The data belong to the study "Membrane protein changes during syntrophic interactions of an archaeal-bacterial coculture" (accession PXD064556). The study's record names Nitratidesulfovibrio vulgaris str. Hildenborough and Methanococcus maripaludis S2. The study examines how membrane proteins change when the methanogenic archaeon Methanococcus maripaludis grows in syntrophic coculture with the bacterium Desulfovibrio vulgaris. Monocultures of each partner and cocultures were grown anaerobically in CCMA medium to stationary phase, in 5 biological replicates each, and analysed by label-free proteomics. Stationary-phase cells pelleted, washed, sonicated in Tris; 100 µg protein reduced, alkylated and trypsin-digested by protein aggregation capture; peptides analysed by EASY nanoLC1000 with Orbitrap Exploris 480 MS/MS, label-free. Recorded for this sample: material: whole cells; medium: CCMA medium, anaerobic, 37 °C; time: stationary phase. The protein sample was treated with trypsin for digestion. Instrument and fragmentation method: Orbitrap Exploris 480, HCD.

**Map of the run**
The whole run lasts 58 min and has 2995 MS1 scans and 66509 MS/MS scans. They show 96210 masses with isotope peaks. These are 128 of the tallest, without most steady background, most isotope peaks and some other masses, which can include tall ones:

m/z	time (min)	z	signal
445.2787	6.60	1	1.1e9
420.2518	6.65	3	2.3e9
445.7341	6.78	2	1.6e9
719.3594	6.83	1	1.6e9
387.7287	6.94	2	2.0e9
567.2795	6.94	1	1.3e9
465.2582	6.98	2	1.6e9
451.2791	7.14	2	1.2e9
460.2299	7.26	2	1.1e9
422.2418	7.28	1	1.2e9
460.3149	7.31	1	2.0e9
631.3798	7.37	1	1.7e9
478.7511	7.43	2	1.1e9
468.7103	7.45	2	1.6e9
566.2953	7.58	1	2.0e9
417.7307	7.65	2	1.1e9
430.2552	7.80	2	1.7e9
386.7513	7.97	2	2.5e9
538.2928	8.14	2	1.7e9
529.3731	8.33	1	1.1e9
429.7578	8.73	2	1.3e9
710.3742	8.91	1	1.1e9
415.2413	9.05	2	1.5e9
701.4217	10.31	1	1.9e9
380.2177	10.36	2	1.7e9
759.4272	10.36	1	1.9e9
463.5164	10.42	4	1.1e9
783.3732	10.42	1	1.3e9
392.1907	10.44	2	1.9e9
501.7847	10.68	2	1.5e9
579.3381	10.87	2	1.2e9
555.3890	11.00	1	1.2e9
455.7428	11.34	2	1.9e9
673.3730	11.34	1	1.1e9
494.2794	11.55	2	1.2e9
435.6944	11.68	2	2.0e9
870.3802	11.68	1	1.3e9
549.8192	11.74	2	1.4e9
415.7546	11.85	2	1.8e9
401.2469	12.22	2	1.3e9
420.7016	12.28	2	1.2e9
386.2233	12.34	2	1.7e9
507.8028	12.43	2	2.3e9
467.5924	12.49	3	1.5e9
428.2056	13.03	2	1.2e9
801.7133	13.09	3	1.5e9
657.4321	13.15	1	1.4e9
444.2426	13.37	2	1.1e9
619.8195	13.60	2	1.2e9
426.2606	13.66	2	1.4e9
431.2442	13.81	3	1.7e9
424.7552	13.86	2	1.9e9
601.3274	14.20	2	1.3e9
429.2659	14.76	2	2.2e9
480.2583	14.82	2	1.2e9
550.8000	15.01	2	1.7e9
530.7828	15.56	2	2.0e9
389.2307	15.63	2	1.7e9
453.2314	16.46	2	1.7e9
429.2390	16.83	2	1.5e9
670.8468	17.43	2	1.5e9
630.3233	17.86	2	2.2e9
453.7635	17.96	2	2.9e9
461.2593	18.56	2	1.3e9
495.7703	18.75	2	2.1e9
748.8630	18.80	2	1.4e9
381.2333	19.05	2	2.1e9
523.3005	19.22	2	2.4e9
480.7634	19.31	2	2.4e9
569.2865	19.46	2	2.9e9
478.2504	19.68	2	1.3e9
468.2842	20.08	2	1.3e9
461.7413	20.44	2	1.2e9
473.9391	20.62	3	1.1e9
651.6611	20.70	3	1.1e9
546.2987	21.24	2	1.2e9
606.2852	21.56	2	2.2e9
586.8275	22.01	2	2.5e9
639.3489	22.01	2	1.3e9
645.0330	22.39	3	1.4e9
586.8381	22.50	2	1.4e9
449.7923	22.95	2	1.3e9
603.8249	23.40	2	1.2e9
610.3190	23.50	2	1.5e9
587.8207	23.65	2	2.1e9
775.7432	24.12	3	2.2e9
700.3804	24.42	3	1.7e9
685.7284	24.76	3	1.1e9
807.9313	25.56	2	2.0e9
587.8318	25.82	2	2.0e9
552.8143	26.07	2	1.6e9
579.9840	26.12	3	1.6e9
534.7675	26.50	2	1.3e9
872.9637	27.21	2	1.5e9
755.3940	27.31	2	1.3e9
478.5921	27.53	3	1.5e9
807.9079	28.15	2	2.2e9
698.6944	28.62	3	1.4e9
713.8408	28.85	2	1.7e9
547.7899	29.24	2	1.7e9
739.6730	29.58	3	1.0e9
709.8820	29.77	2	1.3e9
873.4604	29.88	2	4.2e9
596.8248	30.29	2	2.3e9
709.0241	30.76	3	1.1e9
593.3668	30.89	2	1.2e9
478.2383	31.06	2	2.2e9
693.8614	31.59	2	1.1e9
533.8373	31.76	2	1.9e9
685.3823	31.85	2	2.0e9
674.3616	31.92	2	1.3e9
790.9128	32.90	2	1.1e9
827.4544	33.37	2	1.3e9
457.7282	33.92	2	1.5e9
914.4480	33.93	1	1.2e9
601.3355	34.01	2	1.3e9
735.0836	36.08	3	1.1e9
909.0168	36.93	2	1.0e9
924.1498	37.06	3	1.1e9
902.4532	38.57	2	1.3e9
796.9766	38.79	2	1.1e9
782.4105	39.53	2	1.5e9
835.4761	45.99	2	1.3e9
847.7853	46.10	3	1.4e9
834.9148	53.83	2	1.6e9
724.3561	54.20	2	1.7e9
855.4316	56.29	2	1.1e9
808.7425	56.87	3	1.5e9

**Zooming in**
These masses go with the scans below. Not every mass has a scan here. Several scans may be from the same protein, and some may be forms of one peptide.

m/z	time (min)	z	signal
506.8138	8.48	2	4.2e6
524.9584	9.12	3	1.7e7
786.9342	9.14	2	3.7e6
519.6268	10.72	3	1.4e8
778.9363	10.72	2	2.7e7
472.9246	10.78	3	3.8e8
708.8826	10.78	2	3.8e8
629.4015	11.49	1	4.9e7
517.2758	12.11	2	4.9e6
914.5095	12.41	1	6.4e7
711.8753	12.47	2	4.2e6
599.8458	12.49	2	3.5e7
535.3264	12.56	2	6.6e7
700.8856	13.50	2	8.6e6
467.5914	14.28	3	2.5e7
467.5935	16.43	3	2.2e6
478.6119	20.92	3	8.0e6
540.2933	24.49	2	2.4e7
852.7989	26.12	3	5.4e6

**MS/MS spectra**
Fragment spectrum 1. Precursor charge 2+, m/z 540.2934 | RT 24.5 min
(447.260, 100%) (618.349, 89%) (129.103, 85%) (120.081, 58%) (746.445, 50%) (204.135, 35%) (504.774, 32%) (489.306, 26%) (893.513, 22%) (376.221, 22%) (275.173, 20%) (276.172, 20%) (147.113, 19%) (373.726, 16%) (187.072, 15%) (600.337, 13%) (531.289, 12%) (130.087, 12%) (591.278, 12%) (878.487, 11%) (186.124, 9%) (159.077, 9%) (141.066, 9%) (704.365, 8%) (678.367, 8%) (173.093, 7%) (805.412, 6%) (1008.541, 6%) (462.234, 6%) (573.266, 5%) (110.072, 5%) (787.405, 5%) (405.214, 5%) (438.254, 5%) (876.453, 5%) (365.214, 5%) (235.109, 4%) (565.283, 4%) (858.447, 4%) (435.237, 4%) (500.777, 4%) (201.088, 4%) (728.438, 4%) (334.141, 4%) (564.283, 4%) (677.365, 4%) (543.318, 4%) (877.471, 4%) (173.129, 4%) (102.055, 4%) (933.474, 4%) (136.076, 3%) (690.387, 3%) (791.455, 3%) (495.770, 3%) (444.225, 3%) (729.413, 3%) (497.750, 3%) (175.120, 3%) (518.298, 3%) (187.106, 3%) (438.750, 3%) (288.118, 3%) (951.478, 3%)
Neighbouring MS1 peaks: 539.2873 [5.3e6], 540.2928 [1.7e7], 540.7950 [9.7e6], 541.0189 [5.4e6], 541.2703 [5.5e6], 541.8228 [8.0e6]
Peak assignments: immonium E (102.055), immonium F (120.081), y1-H2O (129.103), y1-NH3 (130.087), y1 (147.113), a2 (159.077), int(TA) (173.093), y2-H2O (186.124), b2 (187.072), y2-NH3 (187.106), y2 (204.135), y3 (275.173), int(FK) (276.172), b3 (334.141), y7-NH3²⁺ (365.214), y7²⁺ (373.726), y4 (376.221), int(FKE) (405.214), y8-H2O²⁺ (438.254), y8-NH3²⁺ (438.750), b4-H2O (444.225), y8²⁺ (447.260), b4 (462.234), y5 (489.306), y9-H2O²⁺ (495.770), y9²⁺ (504.774), int(FKEL) (518.298), p-H2O²⁺ (531.289), b5-H2O (573.266), b5 (591.278), y6-H2O (600.337), y6 (618.349), b6 (704.365), y7-H2O (728.438), y7-NH3 (729.413), y7 (746.445), b7-H2O (787.405), b7 (805.412), b8-H2O (858.447), b8 (876.453), y8 (893.513), b9 (933.474), y9 (1008.541)
Candidate: ADFKELTAGK
Estimated confidence: secure

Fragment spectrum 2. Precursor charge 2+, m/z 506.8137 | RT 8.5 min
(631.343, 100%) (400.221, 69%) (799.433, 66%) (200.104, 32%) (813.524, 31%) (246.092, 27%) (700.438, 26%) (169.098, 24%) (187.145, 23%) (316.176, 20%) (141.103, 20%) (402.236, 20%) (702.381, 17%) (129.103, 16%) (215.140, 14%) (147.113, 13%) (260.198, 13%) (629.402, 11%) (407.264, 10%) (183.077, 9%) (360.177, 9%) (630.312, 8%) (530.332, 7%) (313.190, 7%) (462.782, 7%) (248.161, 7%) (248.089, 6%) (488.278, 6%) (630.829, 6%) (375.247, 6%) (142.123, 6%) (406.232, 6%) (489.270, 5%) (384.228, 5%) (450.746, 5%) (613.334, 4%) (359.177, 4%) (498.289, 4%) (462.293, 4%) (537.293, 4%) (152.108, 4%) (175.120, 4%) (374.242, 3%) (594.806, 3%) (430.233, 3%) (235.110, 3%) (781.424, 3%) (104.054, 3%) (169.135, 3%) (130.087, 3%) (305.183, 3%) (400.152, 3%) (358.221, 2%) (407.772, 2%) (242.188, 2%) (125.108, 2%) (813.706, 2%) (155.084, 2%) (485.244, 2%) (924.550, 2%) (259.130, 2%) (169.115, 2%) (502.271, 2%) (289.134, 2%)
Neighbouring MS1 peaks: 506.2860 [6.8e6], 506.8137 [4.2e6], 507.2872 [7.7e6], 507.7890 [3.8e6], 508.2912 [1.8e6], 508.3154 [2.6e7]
Peak assignments: y1-H2O (129.103), y1-NH3 (130.087), y1 (147.113), b2-NH3 (183.077), b2 (200.104), y3 (305.183), b3 (313.190), b4 (384.228), y4 (402.236), y8²⁺ (407.264), y9-H2O²⁺ (462.293), y9-NH3²⁺ (462.782), y5 (530.332), y6 (629.402), y7 (700.438), y8 (813.524), y9-NH3 (924.550)
Candidate: AQLAVKPSAK
Estimated confidence: secure

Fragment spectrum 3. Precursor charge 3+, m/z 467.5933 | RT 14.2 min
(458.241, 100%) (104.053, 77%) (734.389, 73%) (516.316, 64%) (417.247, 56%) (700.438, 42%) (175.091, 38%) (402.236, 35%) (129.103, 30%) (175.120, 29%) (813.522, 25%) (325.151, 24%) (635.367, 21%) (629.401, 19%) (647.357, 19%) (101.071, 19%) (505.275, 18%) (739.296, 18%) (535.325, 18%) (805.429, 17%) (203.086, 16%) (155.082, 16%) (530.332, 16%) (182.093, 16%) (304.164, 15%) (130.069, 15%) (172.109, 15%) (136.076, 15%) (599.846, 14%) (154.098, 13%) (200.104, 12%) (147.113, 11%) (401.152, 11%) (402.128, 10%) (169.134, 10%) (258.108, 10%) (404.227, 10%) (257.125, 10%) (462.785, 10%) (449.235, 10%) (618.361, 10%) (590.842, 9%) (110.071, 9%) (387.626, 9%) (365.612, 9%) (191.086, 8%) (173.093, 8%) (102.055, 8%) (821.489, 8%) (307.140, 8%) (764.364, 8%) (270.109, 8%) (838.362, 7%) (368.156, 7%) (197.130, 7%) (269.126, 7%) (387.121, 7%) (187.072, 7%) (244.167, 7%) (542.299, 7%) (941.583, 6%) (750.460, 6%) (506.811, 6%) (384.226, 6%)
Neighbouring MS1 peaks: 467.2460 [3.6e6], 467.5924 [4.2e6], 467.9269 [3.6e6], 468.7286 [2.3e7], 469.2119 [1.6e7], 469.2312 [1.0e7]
Relative to scan 2, this peptide measures about 388.15 Da heavier. Shared peaks include that scan's y1, y4, y5, y6, y7 and y8.
Peak assignments: immonium Q (101.071), immonium E (102.055), immonium M (104.053), y1-H2O (129.103), y1 (147.113), a2 (175.091), b2 (203.086), int(GAQ) (257.125), int(AEG) (258.108), y4-H2O (384.226), y4 (402.236), y9-NH3²⁺ (462.785), y10²⁺ (506.811), y5 (530.332), y11²⁺ (535.325), y12-H2O²⁺ (590.842), y12²⁺ (599.846), y6 (629.401), y13²⁺ (635.367), y7 (700.438), y8 (813.522), y9 (941.583)
Candidate: MAEGAQLAVKPSAK
Estimated confidence: secure

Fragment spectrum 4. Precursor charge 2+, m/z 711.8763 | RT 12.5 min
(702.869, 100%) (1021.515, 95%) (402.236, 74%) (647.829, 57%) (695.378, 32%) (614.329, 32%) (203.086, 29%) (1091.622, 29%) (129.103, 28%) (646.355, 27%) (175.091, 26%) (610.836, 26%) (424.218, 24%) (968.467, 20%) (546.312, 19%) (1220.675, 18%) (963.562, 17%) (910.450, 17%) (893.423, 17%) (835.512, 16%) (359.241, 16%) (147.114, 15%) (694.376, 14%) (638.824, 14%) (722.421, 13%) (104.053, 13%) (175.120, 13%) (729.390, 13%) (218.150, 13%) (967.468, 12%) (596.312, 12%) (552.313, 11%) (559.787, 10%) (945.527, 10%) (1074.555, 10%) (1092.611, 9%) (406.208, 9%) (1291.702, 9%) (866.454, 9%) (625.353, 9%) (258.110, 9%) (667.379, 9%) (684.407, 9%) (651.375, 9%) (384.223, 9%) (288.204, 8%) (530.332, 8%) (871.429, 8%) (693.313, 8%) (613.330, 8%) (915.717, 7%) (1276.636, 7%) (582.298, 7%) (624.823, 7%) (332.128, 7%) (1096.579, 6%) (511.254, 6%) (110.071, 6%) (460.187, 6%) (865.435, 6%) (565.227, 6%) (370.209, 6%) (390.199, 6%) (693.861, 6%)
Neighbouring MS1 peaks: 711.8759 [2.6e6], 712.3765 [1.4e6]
Peak assignments: none made
Candidate: unknown

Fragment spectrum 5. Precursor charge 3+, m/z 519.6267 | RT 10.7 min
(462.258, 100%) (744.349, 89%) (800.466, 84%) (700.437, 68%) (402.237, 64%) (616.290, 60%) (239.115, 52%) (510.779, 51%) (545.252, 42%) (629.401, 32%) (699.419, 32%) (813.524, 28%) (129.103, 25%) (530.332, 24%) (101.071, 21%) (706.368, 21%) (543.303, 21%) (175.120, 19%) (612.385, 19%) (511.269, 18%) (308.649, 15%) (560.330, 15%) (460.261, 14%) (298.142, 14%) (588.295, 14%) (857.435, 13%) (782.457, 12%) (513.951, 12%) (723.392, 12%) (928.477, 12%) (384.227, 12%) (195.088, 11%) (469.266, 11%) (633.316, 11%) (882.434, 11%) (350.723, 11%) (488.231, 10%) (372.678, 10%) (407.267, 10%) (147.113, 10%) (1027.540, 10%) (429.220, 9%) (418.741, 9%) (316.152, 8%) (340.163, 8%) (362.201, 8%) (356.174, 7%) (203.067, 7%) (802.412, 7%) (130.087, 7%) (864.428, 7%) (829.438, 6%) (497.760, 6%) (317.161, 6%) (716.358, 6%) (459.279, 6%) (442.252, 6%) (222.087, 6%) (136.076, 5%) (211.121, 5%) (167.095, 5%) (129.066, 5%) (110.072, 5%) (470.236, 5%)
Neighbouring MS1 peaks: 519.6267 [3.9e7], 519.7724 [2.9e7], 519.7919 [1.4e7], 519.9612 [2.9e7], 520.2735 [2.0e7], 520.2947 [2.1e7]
Relative to scan 3, this peptide measures about 156.10 Da heavier. Recurring here: that scan's y1, y4, y5, y6, y7 and y8.
Peak assignments: immonium Q (101.071), int(GA) (129.066), y1-H2O (129.103), y1-NH3 (130.087), y1 (147.113), b6²⁺ (308.649), y7²⁺ (350.723), b7²⁺ (372.678), y4-H2O (384.227), y4 (402.237), y8²⁺ (407.267), b8²⁺ (429.220), b4 (488.231), p-NH3³⁺ (513.951), y5 (530.332), b5 (545.252), a6 (588.295), b6 (616.290), y6 (629.401), y7 (700.437), a7 (716.358), b7 (744.349), y8 (813.524), a8 (829.438), b8 (857.435), b9 (928.477), b10 (1027.540)
Candidate: RMAEGAQLAVKPSAK
Estimated confidence: secure
Likely also present: DSLYTAGRR, charge 2, m/z 519.77; its peaks: y1 (175.120), b2 (203.067), b3 (316.152), y4 (459.279), y5 (560.330), y6 (723.392), b8 (864.428)

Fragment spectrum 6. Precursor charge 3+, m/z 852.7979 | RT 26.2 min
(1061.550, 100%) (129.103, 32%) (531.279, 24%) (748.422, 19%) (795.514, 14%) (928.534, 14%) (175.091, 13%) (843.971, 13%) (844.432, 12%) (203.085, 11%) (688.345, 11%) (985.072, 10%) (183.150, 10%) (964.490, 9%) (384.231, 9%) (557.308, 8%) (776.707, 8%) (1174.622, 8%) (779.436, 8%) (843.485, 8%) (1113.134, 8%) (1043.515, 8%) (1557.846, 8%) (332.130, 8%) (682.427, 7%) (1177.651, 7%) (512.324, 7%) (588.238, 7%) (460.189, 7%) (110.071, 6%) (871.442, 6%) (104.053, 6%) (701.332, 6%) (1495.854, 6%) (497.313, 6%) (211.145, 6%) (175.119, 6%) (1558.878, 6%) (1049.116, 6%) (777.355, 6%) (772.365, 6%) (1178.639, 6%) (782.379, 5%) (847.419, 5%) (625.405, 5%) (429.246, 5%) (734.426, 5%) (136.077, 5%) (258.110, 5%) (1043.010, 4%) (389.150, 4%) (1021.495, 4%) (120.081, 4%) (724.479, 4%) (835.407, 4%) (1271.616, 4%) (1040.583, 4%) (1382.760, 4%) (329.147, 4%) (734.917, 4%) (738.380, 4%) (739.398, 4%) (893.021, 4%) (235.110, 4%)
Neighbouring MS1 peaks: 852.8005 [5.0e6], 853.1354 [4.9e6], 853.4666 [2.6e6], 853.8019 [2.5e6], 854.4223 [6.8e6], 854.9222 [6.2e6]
Relative to scan 3, the neutral mass is about 1155.61 Da heavier. The peaks in common include scan 3's b2. Moved by the same mass, divided by the ion's charge: scan 3's y4 to 1557.846 (y15 here), y11²⁺ to 1113.134 (y22²⁺ here), y12²⁺ to 1177.651 (y23²⁺ here).
Peak assignments: immonium M (104.053), y1-H2O (129.103), immonium Y (136.077), a2 (175.091), int(IP-CO) (183.150), b2 (203.085), int(IP) (211.145), int(AEG) (258.110), int(AEGA) (329.147), b3 (332.130), b4 (389.150), y4 (429.246), b5 (460.189), int(PSAKI) (497.313), y10²⁺ (531.279), y6 (557.308), b6 (588.238), y7 (688.345), b7 (701.332), b15²⁺ (748.422), b8 (772.365), y15²⁺ (779.436), y16²⁺ (843.485), b9 (871.442), y17²⁺ (893.021), y18²⁺ (928.534), y9 (964.490), y19²⁺ (985.072), y20-NH3²⁺ (1040.583), y20²⁺ (1049.116), y10 (1061.550), y22²⁺ (1113.134), y11 (1174.622), y23²⁺ (1177.651), b14 (1382.760), b15 (1495.854), y15 (1557.846)
Candidate: MAEGAQLAVKPSAKIPIYMGAQGPK
Estimated confidence: secure

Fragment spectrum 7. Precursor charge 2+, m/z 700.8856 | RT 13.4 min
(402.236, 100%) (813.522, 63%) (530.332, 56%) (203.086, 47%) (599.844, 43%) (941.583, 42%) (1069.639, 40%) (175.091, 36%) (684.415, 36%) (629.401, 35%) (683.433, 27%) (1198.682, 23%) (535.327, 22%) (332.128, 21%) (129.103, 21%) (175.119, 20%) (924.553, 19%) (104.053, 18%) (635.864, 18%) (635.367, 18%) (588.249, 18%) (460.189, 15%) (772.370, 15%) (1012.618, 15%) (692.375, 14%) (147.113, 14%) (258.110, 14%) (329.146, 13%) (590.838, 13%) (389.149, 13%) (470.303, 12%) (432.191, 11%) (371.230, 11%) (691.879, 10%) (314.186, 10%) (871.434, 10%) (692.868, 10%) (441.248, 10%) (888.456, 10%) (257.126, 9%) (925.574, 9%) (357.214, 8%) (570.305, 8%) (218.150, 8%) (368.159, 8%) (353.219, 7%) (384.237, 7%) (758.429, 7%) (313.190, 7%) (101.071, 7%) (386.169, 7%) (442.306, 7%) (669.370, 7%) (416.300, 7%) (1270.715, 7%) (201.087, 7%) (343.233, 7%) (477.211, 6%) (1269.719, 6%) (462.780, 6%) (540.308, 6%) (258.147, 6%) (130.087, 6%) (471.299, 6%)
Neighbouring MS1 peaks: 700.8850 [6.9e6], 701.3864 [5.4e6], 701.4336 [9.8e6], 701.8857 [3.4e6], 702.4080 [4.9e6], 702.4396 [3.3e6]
Same neutral mass as scan 3, at another charge. The peaks in common include scan 3's y4, y5, y6, y8, y9, y11²⁺, y12²⁺ and y13²⁺.
Peak assignments: immonium Q (101.071), immonium M (104.053), y1-H2O (129.103), y1-NH3 (130.087), y1 (147.113), a2 (175.091), int(AE) (201.087), b2 (203.086), y2 (218.150), int(GAQ) (257.126), int(AEG) (258.110), int(AQL) (313.190), int(AEGA) (329.146), b3 (332.128), int(EGAQ) (386.169), b4 (389.149), y4 (402.236), a5 (432.191), b5 (460.189), y9-NH3²⁺ (462.780), y9²⁺ (471.299), y5 (530.332), y11²⁺ (535.327), b6 (588.249), y12-H2O²⁺ (590.838), y12²⁺ (599.844), y6 (629.401), y13²⁺ (635.367), y13²⁺ isotope (635.864), p-H2O²⁺ (691.879), p-NH3²⁺ (692.375), b8 (772.370), y8 (813.522), b9 (871.434), y9-NH3 (924.553), y9 (941.583), y10 (1012.618), y11 (1069.639), y12 (1198.682), y13 (1269.719), y13 isotope (1270.715)
Candidate: MAEGAQLAVKPSAK
Estimated confidence: secure

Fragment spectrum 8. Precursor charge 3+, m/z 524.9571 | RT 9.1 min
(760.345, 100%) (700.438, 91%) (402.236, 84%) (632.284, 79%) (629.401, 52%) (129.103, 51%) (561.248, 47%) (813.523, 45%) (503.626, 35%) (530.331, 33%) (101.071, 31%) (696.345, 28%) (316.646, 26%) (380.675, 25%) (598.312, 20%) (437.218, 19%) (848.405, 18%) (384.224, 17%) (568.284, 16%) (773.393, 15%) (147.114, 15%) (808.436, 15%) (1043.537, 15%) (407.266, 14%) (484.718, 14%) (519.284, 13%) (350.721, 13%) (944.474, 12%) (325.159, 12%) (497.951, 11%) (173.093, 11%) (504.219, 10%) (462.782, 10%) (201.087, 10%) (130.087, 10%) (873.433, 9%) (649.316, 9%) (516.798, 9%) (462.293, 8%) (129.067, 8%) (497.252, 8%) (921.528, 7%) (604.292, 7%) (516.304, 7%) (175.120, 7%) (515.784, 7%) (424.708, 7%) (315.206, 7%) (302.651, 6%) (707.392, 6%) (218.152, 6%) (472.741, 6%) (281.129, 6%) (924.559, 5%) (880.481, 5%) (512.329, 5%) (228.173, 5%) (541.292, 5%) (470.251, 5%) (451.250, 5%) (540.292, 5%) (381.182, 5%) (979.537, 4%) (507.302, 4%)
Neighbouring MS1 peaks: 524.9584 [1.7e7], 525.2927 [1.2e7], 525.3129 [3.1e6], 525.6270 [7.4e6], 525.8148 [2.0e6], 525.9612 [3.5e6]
Compared with scan 5, this peptide measures about 15.99 Da heavier. The peaks in common include that scan's y1, y4, y5, y6, y7, y7²⁺, y8 and y8²⁺. Moved by the same mass, divided by the ion's charge: that scan's b4 to 504.219, b5 to 561.248, b6 to 632.284, b6²⁺ to 316.646, b7 to 760.345.
Peak assignments: immonium Q (101.071), int(GA) (129.067), y1-H2O (129.103), y1-NH3 (130.087), y1 (147.114), int(AE-CO) (173.093), int(AE) (201.087), y2 (218.152), int(VK) (228.173), b5²⁺ (281.129), y6²⁺ (315.206), b6²⁺ (316.646), y7²⁺ (350.721), b7²⁺ (380.675), y4-H2O (384.224), y4 (402.236), y8²⁺ (407.266), b8²⁺ (437.218), y9-H2O²⁺ (462.293), y9-NH3²⁺ (462.782), b9²⁺ (472.741), b5-CH4SO (497.252), p-CH4SO³⁺ (503.626), b4 (504.219), y5-H2O (512.329), p-NH3³⁺ (519.284), y5 (530.331), b5 (561.248), b6-CH4SO (568.284), a6 (604.292), y6 (629.401), b6 (632.284), b7-CH4SO (696.345), y7 (700.438), b7 (760.345), y8 (813.523), b8 (873.433), y9-NH3 (924.559), b9 (944.474), b10-CH4SO (979.537), b10 (1043.537)
Candidate: RM[+15.9949]AEGAQLAVKPSAK
Estimated confidence: secure

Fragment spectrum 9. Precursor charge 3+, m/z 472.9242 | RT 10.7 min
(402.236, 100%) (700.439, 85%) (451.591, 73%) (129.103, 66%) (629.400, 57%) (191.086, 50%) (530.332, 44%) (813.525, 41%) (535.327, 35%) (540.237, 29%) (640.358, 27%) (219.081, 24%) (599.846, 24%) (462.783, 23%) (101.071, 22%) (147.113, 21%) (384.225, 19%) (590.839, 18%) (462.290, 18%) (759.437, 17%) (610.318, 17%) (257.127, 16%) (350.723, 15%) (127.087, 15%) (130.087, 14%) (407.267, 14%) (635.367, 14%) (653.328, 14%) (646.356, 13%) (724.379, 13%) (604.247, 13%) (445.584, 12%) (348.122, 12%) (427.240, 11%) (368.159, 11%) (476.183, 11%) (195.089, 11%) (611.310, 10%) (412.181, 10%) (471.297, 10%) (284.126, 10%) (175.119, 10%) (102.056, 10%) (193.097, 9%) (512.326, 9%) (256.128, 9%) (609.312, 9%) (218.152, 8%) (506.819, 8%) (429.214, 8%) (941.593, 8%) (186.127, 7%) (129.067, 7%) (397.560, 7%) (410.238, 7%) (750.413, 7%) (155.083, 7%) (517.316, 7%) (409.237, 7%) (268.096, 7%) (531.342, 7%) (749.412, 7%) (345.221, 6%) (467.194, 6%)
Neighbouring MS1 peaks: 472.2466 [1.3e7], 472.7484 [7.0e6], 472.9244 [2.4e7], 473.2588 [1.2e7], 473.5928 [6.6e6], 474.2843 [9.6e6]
Relative to scan 3, the neutral mass is about 15.99 Da heavier. Shared peaks include that scan's y6, y7, y8, y9, y10²⁺, y11²⁺, y12²⁺ and y13²⁺. Shifted by that mass: that scan's b2 to 219.081.
Peak assignments: immonium Q (101.071), immonium E (102.056), int(GA) (129.067), y1-H2O (129.103), y1-NH3 (130.087), y1 (147.113), b2-CH4SO (155.083), a2 (191.086), y2 (218.152), b2 (219.081), int(PSA) (256.128), int(GAQ) (257.127), b3-CH4SO (284.126), b3 (348.122), y7²⁺ (350.723), y4-H2O (384.225), y4 (402.236), y8²⁺ (407.267), p-CH4SO³⁺ (451.591), y9-H2O²⁺ (462.290), y9-NH3²⁺ (462.783), y9²⁺ (471.297), b5 (476.183), y10²⁺ (506.819), y5-H2O (512.326), y5 (530.332), y11²⁺ (535.327), y12-H2O²⁺ (590.839), y12²⁺ (599.846), b6 (604.247), y6 (629.400), y13²⁺ (635.367), b7-CH4SO (653.328), y7 (700.439), y8 (813.525), y9 (941.593)
Candidate: M[+15.9949]AEGAQLAVKPSAK
Estimated confidence: secure

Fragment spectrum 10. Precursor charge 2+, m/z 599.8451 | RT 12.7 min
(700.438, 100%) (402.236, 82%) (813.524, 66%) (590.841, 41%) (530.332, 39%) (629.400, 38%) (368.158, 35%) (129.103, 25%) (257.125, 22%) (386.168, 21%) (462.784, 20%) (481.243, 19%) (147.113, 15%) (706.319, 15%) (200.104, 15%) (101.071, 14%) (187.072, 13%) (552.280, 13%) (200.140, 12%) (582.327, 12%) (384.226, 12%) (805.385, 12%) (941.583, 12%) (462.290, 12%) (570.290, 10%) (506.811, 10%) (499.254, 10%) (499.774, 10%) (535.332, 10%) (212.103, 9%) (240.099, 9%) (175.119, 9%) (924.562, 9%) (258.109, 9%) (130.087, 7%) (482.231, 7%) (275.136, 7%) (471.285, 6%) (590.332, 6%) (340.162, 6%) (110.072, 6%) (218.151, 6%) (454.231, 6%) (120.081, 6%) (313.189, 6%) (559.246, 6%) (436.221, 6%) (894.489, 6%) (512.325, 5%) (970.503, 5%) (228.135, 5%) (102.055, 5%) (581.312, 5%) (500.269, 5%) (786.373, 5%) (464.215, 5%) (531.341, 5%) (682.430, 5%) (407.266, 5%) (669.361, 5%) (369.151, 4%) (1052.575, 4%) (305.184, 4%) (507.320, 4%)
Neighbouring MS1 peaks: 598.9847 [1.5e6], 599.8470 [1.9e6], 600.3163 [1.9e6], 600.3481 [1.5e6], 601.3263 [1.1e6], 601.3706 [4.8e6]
Relative to scan 2, this peptide measures about 186.06 Da heavier. The peaks in common include scan 2's y1, y3, y4, y5, y6, y7, y8 and y8²⁺. Shifted by that mass: scan 2's b2 to 386.168 (b4 here), b3 to 499.254 (b5 here), b4 to 570.290 (b6 here).
Peak assignments: immonium Q (101.071), a1 (102.055), y1-H2O (129.103), y1-NH3 (130.087), y1 (147.113), b2 (187.072), int(AQ) (200.104), y2-H2O (200.140), y2 (218.151), b3-H2O (240.099), int(GAQ) (257.125), b3 (258.109), y3 (305.184), int(AQL) (313.189), b4-H2O (368.158), y4-H2O (384.226), b4 (386.168), y4 (402.236), y8²⁺ (407.266), y9-H2O²⁺ (462.290), y9-NH3²⁺ (462.784), b5-H2O (481.243), b5-NH3 (482.231), b5 (499.254), y10²⁺ (506.811), y5-H2O (512.325), y5 (530.332), y11²⁺ (535.332), b6-H2O (552.280), b6 (570.290), p-H2O²⁺ (590.841), y6 (629.400), b7 (669.361), y7-H2O (682.430), y7 (700.438), y8 (813.524), y9-NH3 (924.562), y9 (941.583), b11 (1052.575)
Candidate: EGAQLAVKPSAK
Estimated confidence: secure

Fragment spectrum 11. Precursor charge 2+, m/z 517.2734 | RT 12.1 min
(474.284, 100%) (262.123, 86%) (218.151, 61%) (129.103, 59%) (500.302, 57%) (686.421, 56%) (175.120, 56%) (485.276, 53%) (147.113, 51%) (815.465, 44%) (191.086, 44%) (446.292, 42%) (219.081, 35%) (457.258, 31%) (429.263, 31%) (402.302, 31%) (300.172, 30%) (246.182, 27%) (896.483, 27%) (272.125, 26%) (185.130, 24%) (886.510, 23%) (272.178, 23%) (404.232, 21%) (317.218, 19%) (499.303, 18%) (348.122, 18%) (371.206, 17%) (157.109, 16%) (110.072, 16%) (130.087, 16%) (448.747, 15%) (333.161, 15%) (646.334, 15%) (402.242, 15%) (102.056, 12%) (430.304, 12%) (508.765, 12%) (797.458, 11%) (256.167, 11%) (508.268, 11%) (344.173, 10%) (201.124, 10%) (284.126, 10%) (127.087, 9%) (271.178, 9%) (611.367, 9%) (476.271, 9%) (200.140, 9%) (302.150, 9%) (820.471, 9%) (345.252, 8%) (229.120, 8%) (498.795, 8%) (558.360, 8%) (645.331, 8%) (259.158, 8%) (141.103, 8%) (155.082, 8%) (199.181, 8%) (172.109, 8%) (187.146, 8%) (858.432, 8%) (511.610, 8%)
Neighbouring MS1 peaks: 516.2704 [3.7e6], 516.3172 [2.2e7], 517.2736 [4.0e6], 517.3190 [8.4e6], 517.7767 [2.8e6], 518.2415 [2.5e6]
Compared with scan 9, the neutral mass is about 383.22 Da lighter. Recurring here: scan 9's b2, b3 and y1. Moved by the same mass: scan 9's y6 to 246.182 (y2 here), y7 to 317.218 (y3 here), y8 to 430.304 (y4 here).
Peak assignments: immonium E (102.056), y1-H2O (129.103), y1-NH3 (130.087), y1 (147.113), b2-CH4SO (155.082), a2 (191.086), b2 (219.081), y2 (246.182), b3-CH4SO (284.126), y3 (317.218), b3 (348.122), y4 (430.304), p-CH4SO²⁺ (485.276), p-H2O²⁺ (508.268), p-NH3²⁺ (508.765), y5 (558.360), y7 (686.421), y8-H2O (797.458), y8 (815.465), y9 (886.510)
Candidate: M[+15.9949]AEGAQLAVK
Estimated confidence: secure

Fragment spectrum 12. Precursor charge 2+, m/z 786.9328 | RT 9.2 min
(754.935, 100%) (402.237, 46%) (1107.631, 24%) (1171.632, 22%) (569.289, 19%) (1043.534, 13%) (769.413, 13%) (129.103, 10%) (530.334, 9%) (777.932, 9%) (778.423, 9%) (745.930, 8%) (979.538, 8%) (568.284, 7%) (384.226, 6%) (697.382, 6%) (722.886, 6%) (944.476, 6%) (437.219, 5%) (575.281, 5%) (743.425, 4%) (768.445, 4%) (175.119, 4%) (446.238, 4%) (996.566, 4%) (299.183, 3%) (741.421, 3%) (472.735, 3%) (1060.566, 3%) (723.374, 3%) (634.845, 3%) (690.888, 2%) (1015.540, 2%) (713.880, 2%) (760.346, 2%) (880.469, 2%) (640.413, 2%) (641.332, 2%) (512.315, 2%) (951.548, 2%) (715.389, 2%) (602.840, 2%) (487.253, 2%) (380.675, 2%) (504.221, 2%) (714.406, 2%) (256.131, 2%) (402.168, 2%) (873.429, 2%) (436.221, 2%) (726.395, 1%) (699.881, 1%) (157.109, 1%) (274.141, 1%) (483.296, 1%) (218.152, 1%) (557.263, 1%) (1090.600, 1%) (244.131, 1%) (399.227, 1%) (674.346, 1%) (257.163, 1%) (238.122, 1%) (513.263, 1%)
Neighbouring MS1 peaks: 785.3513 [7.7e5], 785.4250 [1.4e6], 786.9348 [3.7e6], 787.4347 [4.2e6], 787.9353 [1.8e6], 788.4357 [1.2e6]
The same neutral mass as scan 8, in a different charge state and at about the same time. Shared peaks include that scan's b8, b8²⁺, b9, b9²⁺, b10, y2, y4 and y5.
Peak assignments: y1-H2O (129.103), y2 (218.152), int(PSA-H2O) (238.122), int(PSA) (256.131), b7²⁺ (380.675), y4-H2O (384.226), y4 (402.237), b8²⁺ (437.219), b9²⁺ (472.735), b4 (504.221), y5-H2O (512.315), b10-H2O²⁺ (513.263), y5 (530.334), b6-CH4SO (568.284), b12²⁺ (634.845), y14-H2O²⁺ (699.881), b14²⁺ (713.880), p-CH4SO²⁺ (754.935), b7 (760.346), p-H2O²⁺ (777.932), p-NH3²⁺ (778.423), b8 (873.429), b9-CH4SO (880.469), b9 (944.476), b10-CH4SO (979.538), a10 (1015.540), b10 (1043.534), b11-CH4SO (1107.631), b11 (1171.632)
Candidate: RM[+15.9949]AEGAQLAVKPSAK
Estimated confidence: secure

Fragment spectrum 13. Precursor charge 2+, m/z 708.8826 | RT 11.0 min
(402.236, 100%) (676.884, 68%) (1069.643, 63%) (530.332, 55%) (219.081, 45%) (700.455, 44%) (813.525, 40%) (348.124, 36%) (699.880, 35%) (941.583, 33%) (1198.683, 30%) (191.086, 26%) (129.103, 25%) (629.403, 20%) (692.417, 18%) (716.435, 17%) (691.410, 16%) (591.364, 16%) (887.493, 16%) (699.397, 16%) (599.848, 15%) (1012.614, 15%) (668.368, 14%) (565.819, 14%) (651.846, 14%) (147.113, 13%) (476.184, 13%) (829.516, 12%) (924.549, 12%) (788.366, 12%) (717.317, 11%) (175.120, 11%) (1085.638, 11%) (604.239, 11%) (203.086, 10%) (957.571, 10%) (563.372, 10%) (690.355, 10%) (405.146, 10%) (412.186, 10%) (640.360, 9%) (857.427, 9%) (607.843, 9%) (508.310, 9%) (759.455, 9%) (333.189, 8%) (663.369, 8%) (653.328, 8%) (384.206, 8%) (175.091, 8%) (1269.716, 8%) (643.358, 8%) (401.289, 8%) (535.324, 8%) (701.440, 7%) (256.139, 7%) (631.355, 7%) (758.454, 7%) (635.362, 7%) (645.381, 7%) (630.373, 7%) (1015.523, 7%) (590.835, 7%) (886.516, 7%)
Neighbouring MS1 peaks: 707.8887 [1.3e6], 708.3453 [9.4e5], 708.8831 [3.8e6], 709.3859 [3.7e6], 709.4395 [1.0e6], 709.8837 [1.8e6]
Same neutral mass as scan 9, in a different charge state and at about the same time. Recurring here: that scan's y4, y5, y6, y8, y9, y11²⁺, y12²⁺ and y13²⁺.
Peak assignments: y1-H2O (129.103), y1 (147.113), a2 (191.086), b2 (219.081), b3 (348.124), y4 (402.236), b4 (405.146), b5-CH4SO (412.186), b5 (476.184), y5 (530.332), y11²⁺ (535.324), y12-H2O²⁺ (590.835), y12²⁺ (599.848), b6 (604.239), y6 (629.403), y13²⁺ (635.362), b7-CH4SO (653.328), p-CH4SO²⁺ (676.884), p-H2O²⁺ (699.880), b8 (788.366), y8 (813.525), y9-NH3 (924.549), y9 (941.583), y10 (1012.614), b10 (1015.523), y11 (1069.643), y12 (1198.683), y13 (1269.716)
Candidate: M[+15.9949]AEGAQLAVKPSAK
Estimated confidence: secure

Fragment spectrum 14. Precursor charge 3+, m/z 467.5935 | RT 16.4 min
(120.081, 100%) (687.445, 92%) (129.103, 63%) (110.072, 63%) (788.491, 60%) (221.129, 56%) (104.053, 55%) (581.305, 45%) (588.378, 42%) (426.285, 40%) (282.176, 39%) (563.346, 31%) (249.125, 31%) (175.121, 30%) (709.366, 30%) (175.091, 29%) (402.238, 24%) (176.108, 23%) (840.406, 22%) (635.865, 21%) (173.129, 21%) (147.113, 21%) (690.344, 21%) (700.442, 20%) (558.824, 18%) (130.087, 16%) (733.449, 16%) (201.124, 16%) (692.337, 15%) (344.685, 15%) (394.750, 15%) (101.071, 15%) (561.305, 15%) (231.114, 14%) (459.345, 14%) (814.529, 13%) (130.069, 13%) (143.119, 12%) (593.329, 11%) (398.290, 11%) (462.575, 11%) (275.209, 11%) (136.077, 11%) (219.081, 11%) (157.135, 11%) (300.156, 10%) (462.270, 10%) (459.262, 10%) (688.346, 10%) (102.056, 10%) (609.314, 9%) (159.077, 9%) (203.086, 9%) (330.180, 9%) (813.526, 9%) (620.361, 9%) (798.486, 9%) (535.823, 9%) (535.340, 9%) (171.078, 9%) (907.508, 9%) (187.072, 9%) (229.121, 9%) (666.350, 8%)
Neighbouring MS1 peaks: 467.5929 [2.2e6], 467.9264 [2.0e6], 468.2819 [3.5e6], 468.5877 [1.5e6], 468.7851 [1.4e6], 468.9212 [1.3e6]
The same precursor as scan 3, but 2 min later. The peaks in common include scan 3's b2, y1, y4, y7 and y8.
Peak assignments: immonium Q (101.071), immonium E (102.056), immonium M (104.053), y1-H2O (129.103), y1-NH3 (130.087), y1 (147.113), a2 (175.091), y2-NH3 (201.124), b2 (203.086), y4 (402.238), y7 (700.442), y8 (813.526)
Candidate: MAEGAQLAVKPSAK
Estimated confidence: probable

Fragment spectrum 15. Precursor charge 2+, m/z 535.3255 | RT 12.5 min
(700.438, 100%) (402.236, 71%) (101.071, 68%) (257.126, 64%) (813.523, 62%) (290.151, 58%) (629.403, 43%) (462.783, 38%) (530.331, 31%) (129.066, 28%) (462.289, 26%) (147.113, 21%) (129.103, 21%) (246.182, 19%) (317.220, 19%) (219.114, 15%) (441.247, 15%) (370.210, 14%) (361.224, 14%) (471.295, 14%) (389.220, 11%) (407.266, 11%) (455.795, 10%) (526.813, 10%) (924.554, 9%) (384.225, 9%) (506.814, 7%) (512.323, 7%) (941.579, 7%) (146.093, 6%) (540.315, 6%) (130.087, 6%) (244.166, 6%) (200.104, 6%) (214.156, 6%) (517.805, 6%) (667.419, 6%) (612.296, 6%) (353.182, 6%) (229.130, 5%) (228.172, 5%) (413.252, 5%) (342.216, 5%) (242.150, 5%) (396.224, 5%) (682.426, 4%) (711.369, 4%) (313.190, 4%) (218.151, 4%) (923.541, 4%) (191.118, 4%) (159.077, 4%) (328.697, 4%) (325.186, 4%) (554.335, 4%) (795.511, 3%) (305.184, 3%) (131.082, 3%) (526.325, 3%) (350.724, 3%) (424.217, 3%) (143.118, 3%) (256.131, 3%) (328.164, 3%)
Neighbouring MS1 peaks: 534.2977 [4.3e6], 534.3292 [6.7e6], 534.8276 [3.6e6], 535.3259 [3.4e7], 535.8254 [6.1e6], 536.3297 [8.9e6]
Against scan 2, the neutral mass is about 57.02 Da heavier. Recurring here: scan 2's y1, y3, y4, y5, y6, y7, y8 and y8²⁺. Shifted by that mass: that scan's b2 to 257.126 (b3 here), b3 to 370.210 (b4 here), b4 to 441.247 (b5 here).
Peak assignments: a2 (101.071), b2 (129.066), y1-H2O (129.103), y1-NH3 (130.087), int(SA-CO) (131.082), y1 (147.113), int(SA) (159.077), int(AQ) (200.104), int(QL-CO) (214.156), y2 (218.151), int(VK) (228.172), a3 (229.130), int(QL) (242.150), int(PSA) (256.131), b3 (257.126), y3 (305.184), int(AQL) (313.190), a4 (342.216), y7²⁺ (350.724), b4-NH3 (353.182), b4 (370.210), y4-H2O (384.225), y4 (402.236), y8²⁺ (407.266), a5 (413.252), b5-NH3 (424.217), b5 (441.247), y9-H2O²⁺ (462.289), y9-NH3²⁺ (462.783), y9²⁺ (471.295), y10²⁺ (506.814), y5-H2O (512.323), p-NH3²⁺ (526.813), y5 (530.331), b6 (540.315), y6 (629.403), y7-H2O (682.426), y7 (700.438), y8-H2O (795.511), y8 (813.523), b10 (923.541), y9-NH3 (924.554), y9 (941.579)
Candidate: GAQLAVKPSAK
Estimated confidence: secure

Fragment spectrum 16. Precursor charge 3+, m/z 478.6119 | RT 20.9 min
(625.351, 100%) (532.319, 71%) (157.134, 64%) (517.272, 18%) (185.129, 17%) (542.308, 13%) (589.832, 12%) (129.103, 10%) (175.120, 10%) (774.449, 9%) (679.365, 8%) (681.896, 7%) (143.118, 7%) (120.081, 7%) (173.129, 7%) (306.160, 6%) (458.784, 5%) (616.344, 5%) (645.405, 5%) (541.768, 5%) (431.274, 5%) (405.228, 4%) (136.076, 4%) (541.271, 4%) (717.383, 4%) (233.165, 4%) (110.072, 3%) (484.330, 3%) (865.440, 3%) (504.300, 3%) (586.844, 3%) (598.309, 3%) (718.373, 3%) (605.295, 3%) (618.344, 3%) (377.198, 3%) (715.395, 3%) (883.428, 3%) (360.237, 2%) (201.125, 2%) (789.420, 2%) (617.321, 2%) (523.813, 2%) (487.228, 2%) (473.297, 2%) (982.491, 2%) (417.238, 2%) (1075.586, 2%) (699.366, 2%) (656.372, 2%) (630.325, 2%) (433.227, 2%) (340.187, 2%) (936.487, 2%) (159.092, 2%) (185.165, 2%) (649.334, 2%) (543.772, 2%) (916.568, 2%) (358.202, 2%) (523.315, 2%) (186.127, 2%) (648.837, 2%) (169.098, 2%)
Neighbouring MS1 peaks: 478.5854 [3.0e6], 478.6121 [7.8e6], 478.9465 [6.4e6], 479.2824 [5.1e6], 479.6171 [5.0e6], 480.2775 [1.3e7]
Peak assignments: immonium F (120.081), a2 (157.134), y1 (175.120), b2 (185.129), y3 (360.237), y11³⁺ (417.238), y4 (431.274), y8²⁺ (458.784), y9-H2O²⁺ (523.315), y9-H2O²⁺ isotope (523.813), y5 (532.319), y10²⁺ (589.832), y11-H2O²⁺ (616.344), y11²⁺ (625.351), y6 (645.405), y12²⁺ (681.896), y7 (774.449), b7 (789.420), y8 (916.568)
Candidate: AIADFK[+14.0157]ELTAGKR
Estimated confidence: probable

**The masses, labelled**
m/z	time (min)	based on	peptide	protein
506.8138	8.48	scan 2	AQLAVKPSAK	mer
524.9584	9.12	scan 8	RM[+15.9949]AEGAQLAVKPSAK	mer
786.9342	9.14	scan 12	RM[+15.9949]AEGAQLAVKPSAK	mer
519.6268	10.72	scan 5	RMAEGAQLAVKPSAK	mer
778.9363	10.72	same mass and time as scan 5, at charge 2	RMAEGAQLAVKPSAK	mer
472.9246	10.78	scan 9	M[+15.9949]AEGAQLAVKPSAK	mer
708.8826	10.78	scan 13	M[+15.9949]AEGAQLAVKPSAK	mer
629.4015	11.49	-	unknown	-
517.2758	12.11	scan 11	M[+15.9949]AEGAQLAVK	mer
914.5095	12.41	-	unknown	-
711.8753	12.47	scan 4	unknown	-
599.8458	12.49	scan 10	EGAQLAVKPSAK	mer
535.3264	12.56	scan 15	GAQLAVKPSAK	mer
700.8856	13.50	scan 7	MAEGAQLAVKPSAK	mer
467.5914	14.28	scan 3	MAEGAQLAVKPSAK	mer
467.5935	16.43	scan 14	MAEGAQLAVKPSAK	mer
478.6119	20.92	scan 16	AIADFK[+14.0157]ELTAGKR	mer
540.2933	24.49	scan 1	ADFKELTAGK	mer
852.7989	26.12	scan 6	MAEGAQLAVKPSAKIPIYMGAQGPK	mer

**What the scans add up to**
- Scans 1, 2, 3, 5, 6, 7, 8, 9, 10, 11, 12, 13, 14, 15 and 16: 9 peptides of 5,10-methylenetetrahydromethanopterin reductase (mer, Q6M159, Methanococcus maripaludis). These scans cover residues 117-154 of its 320 residues.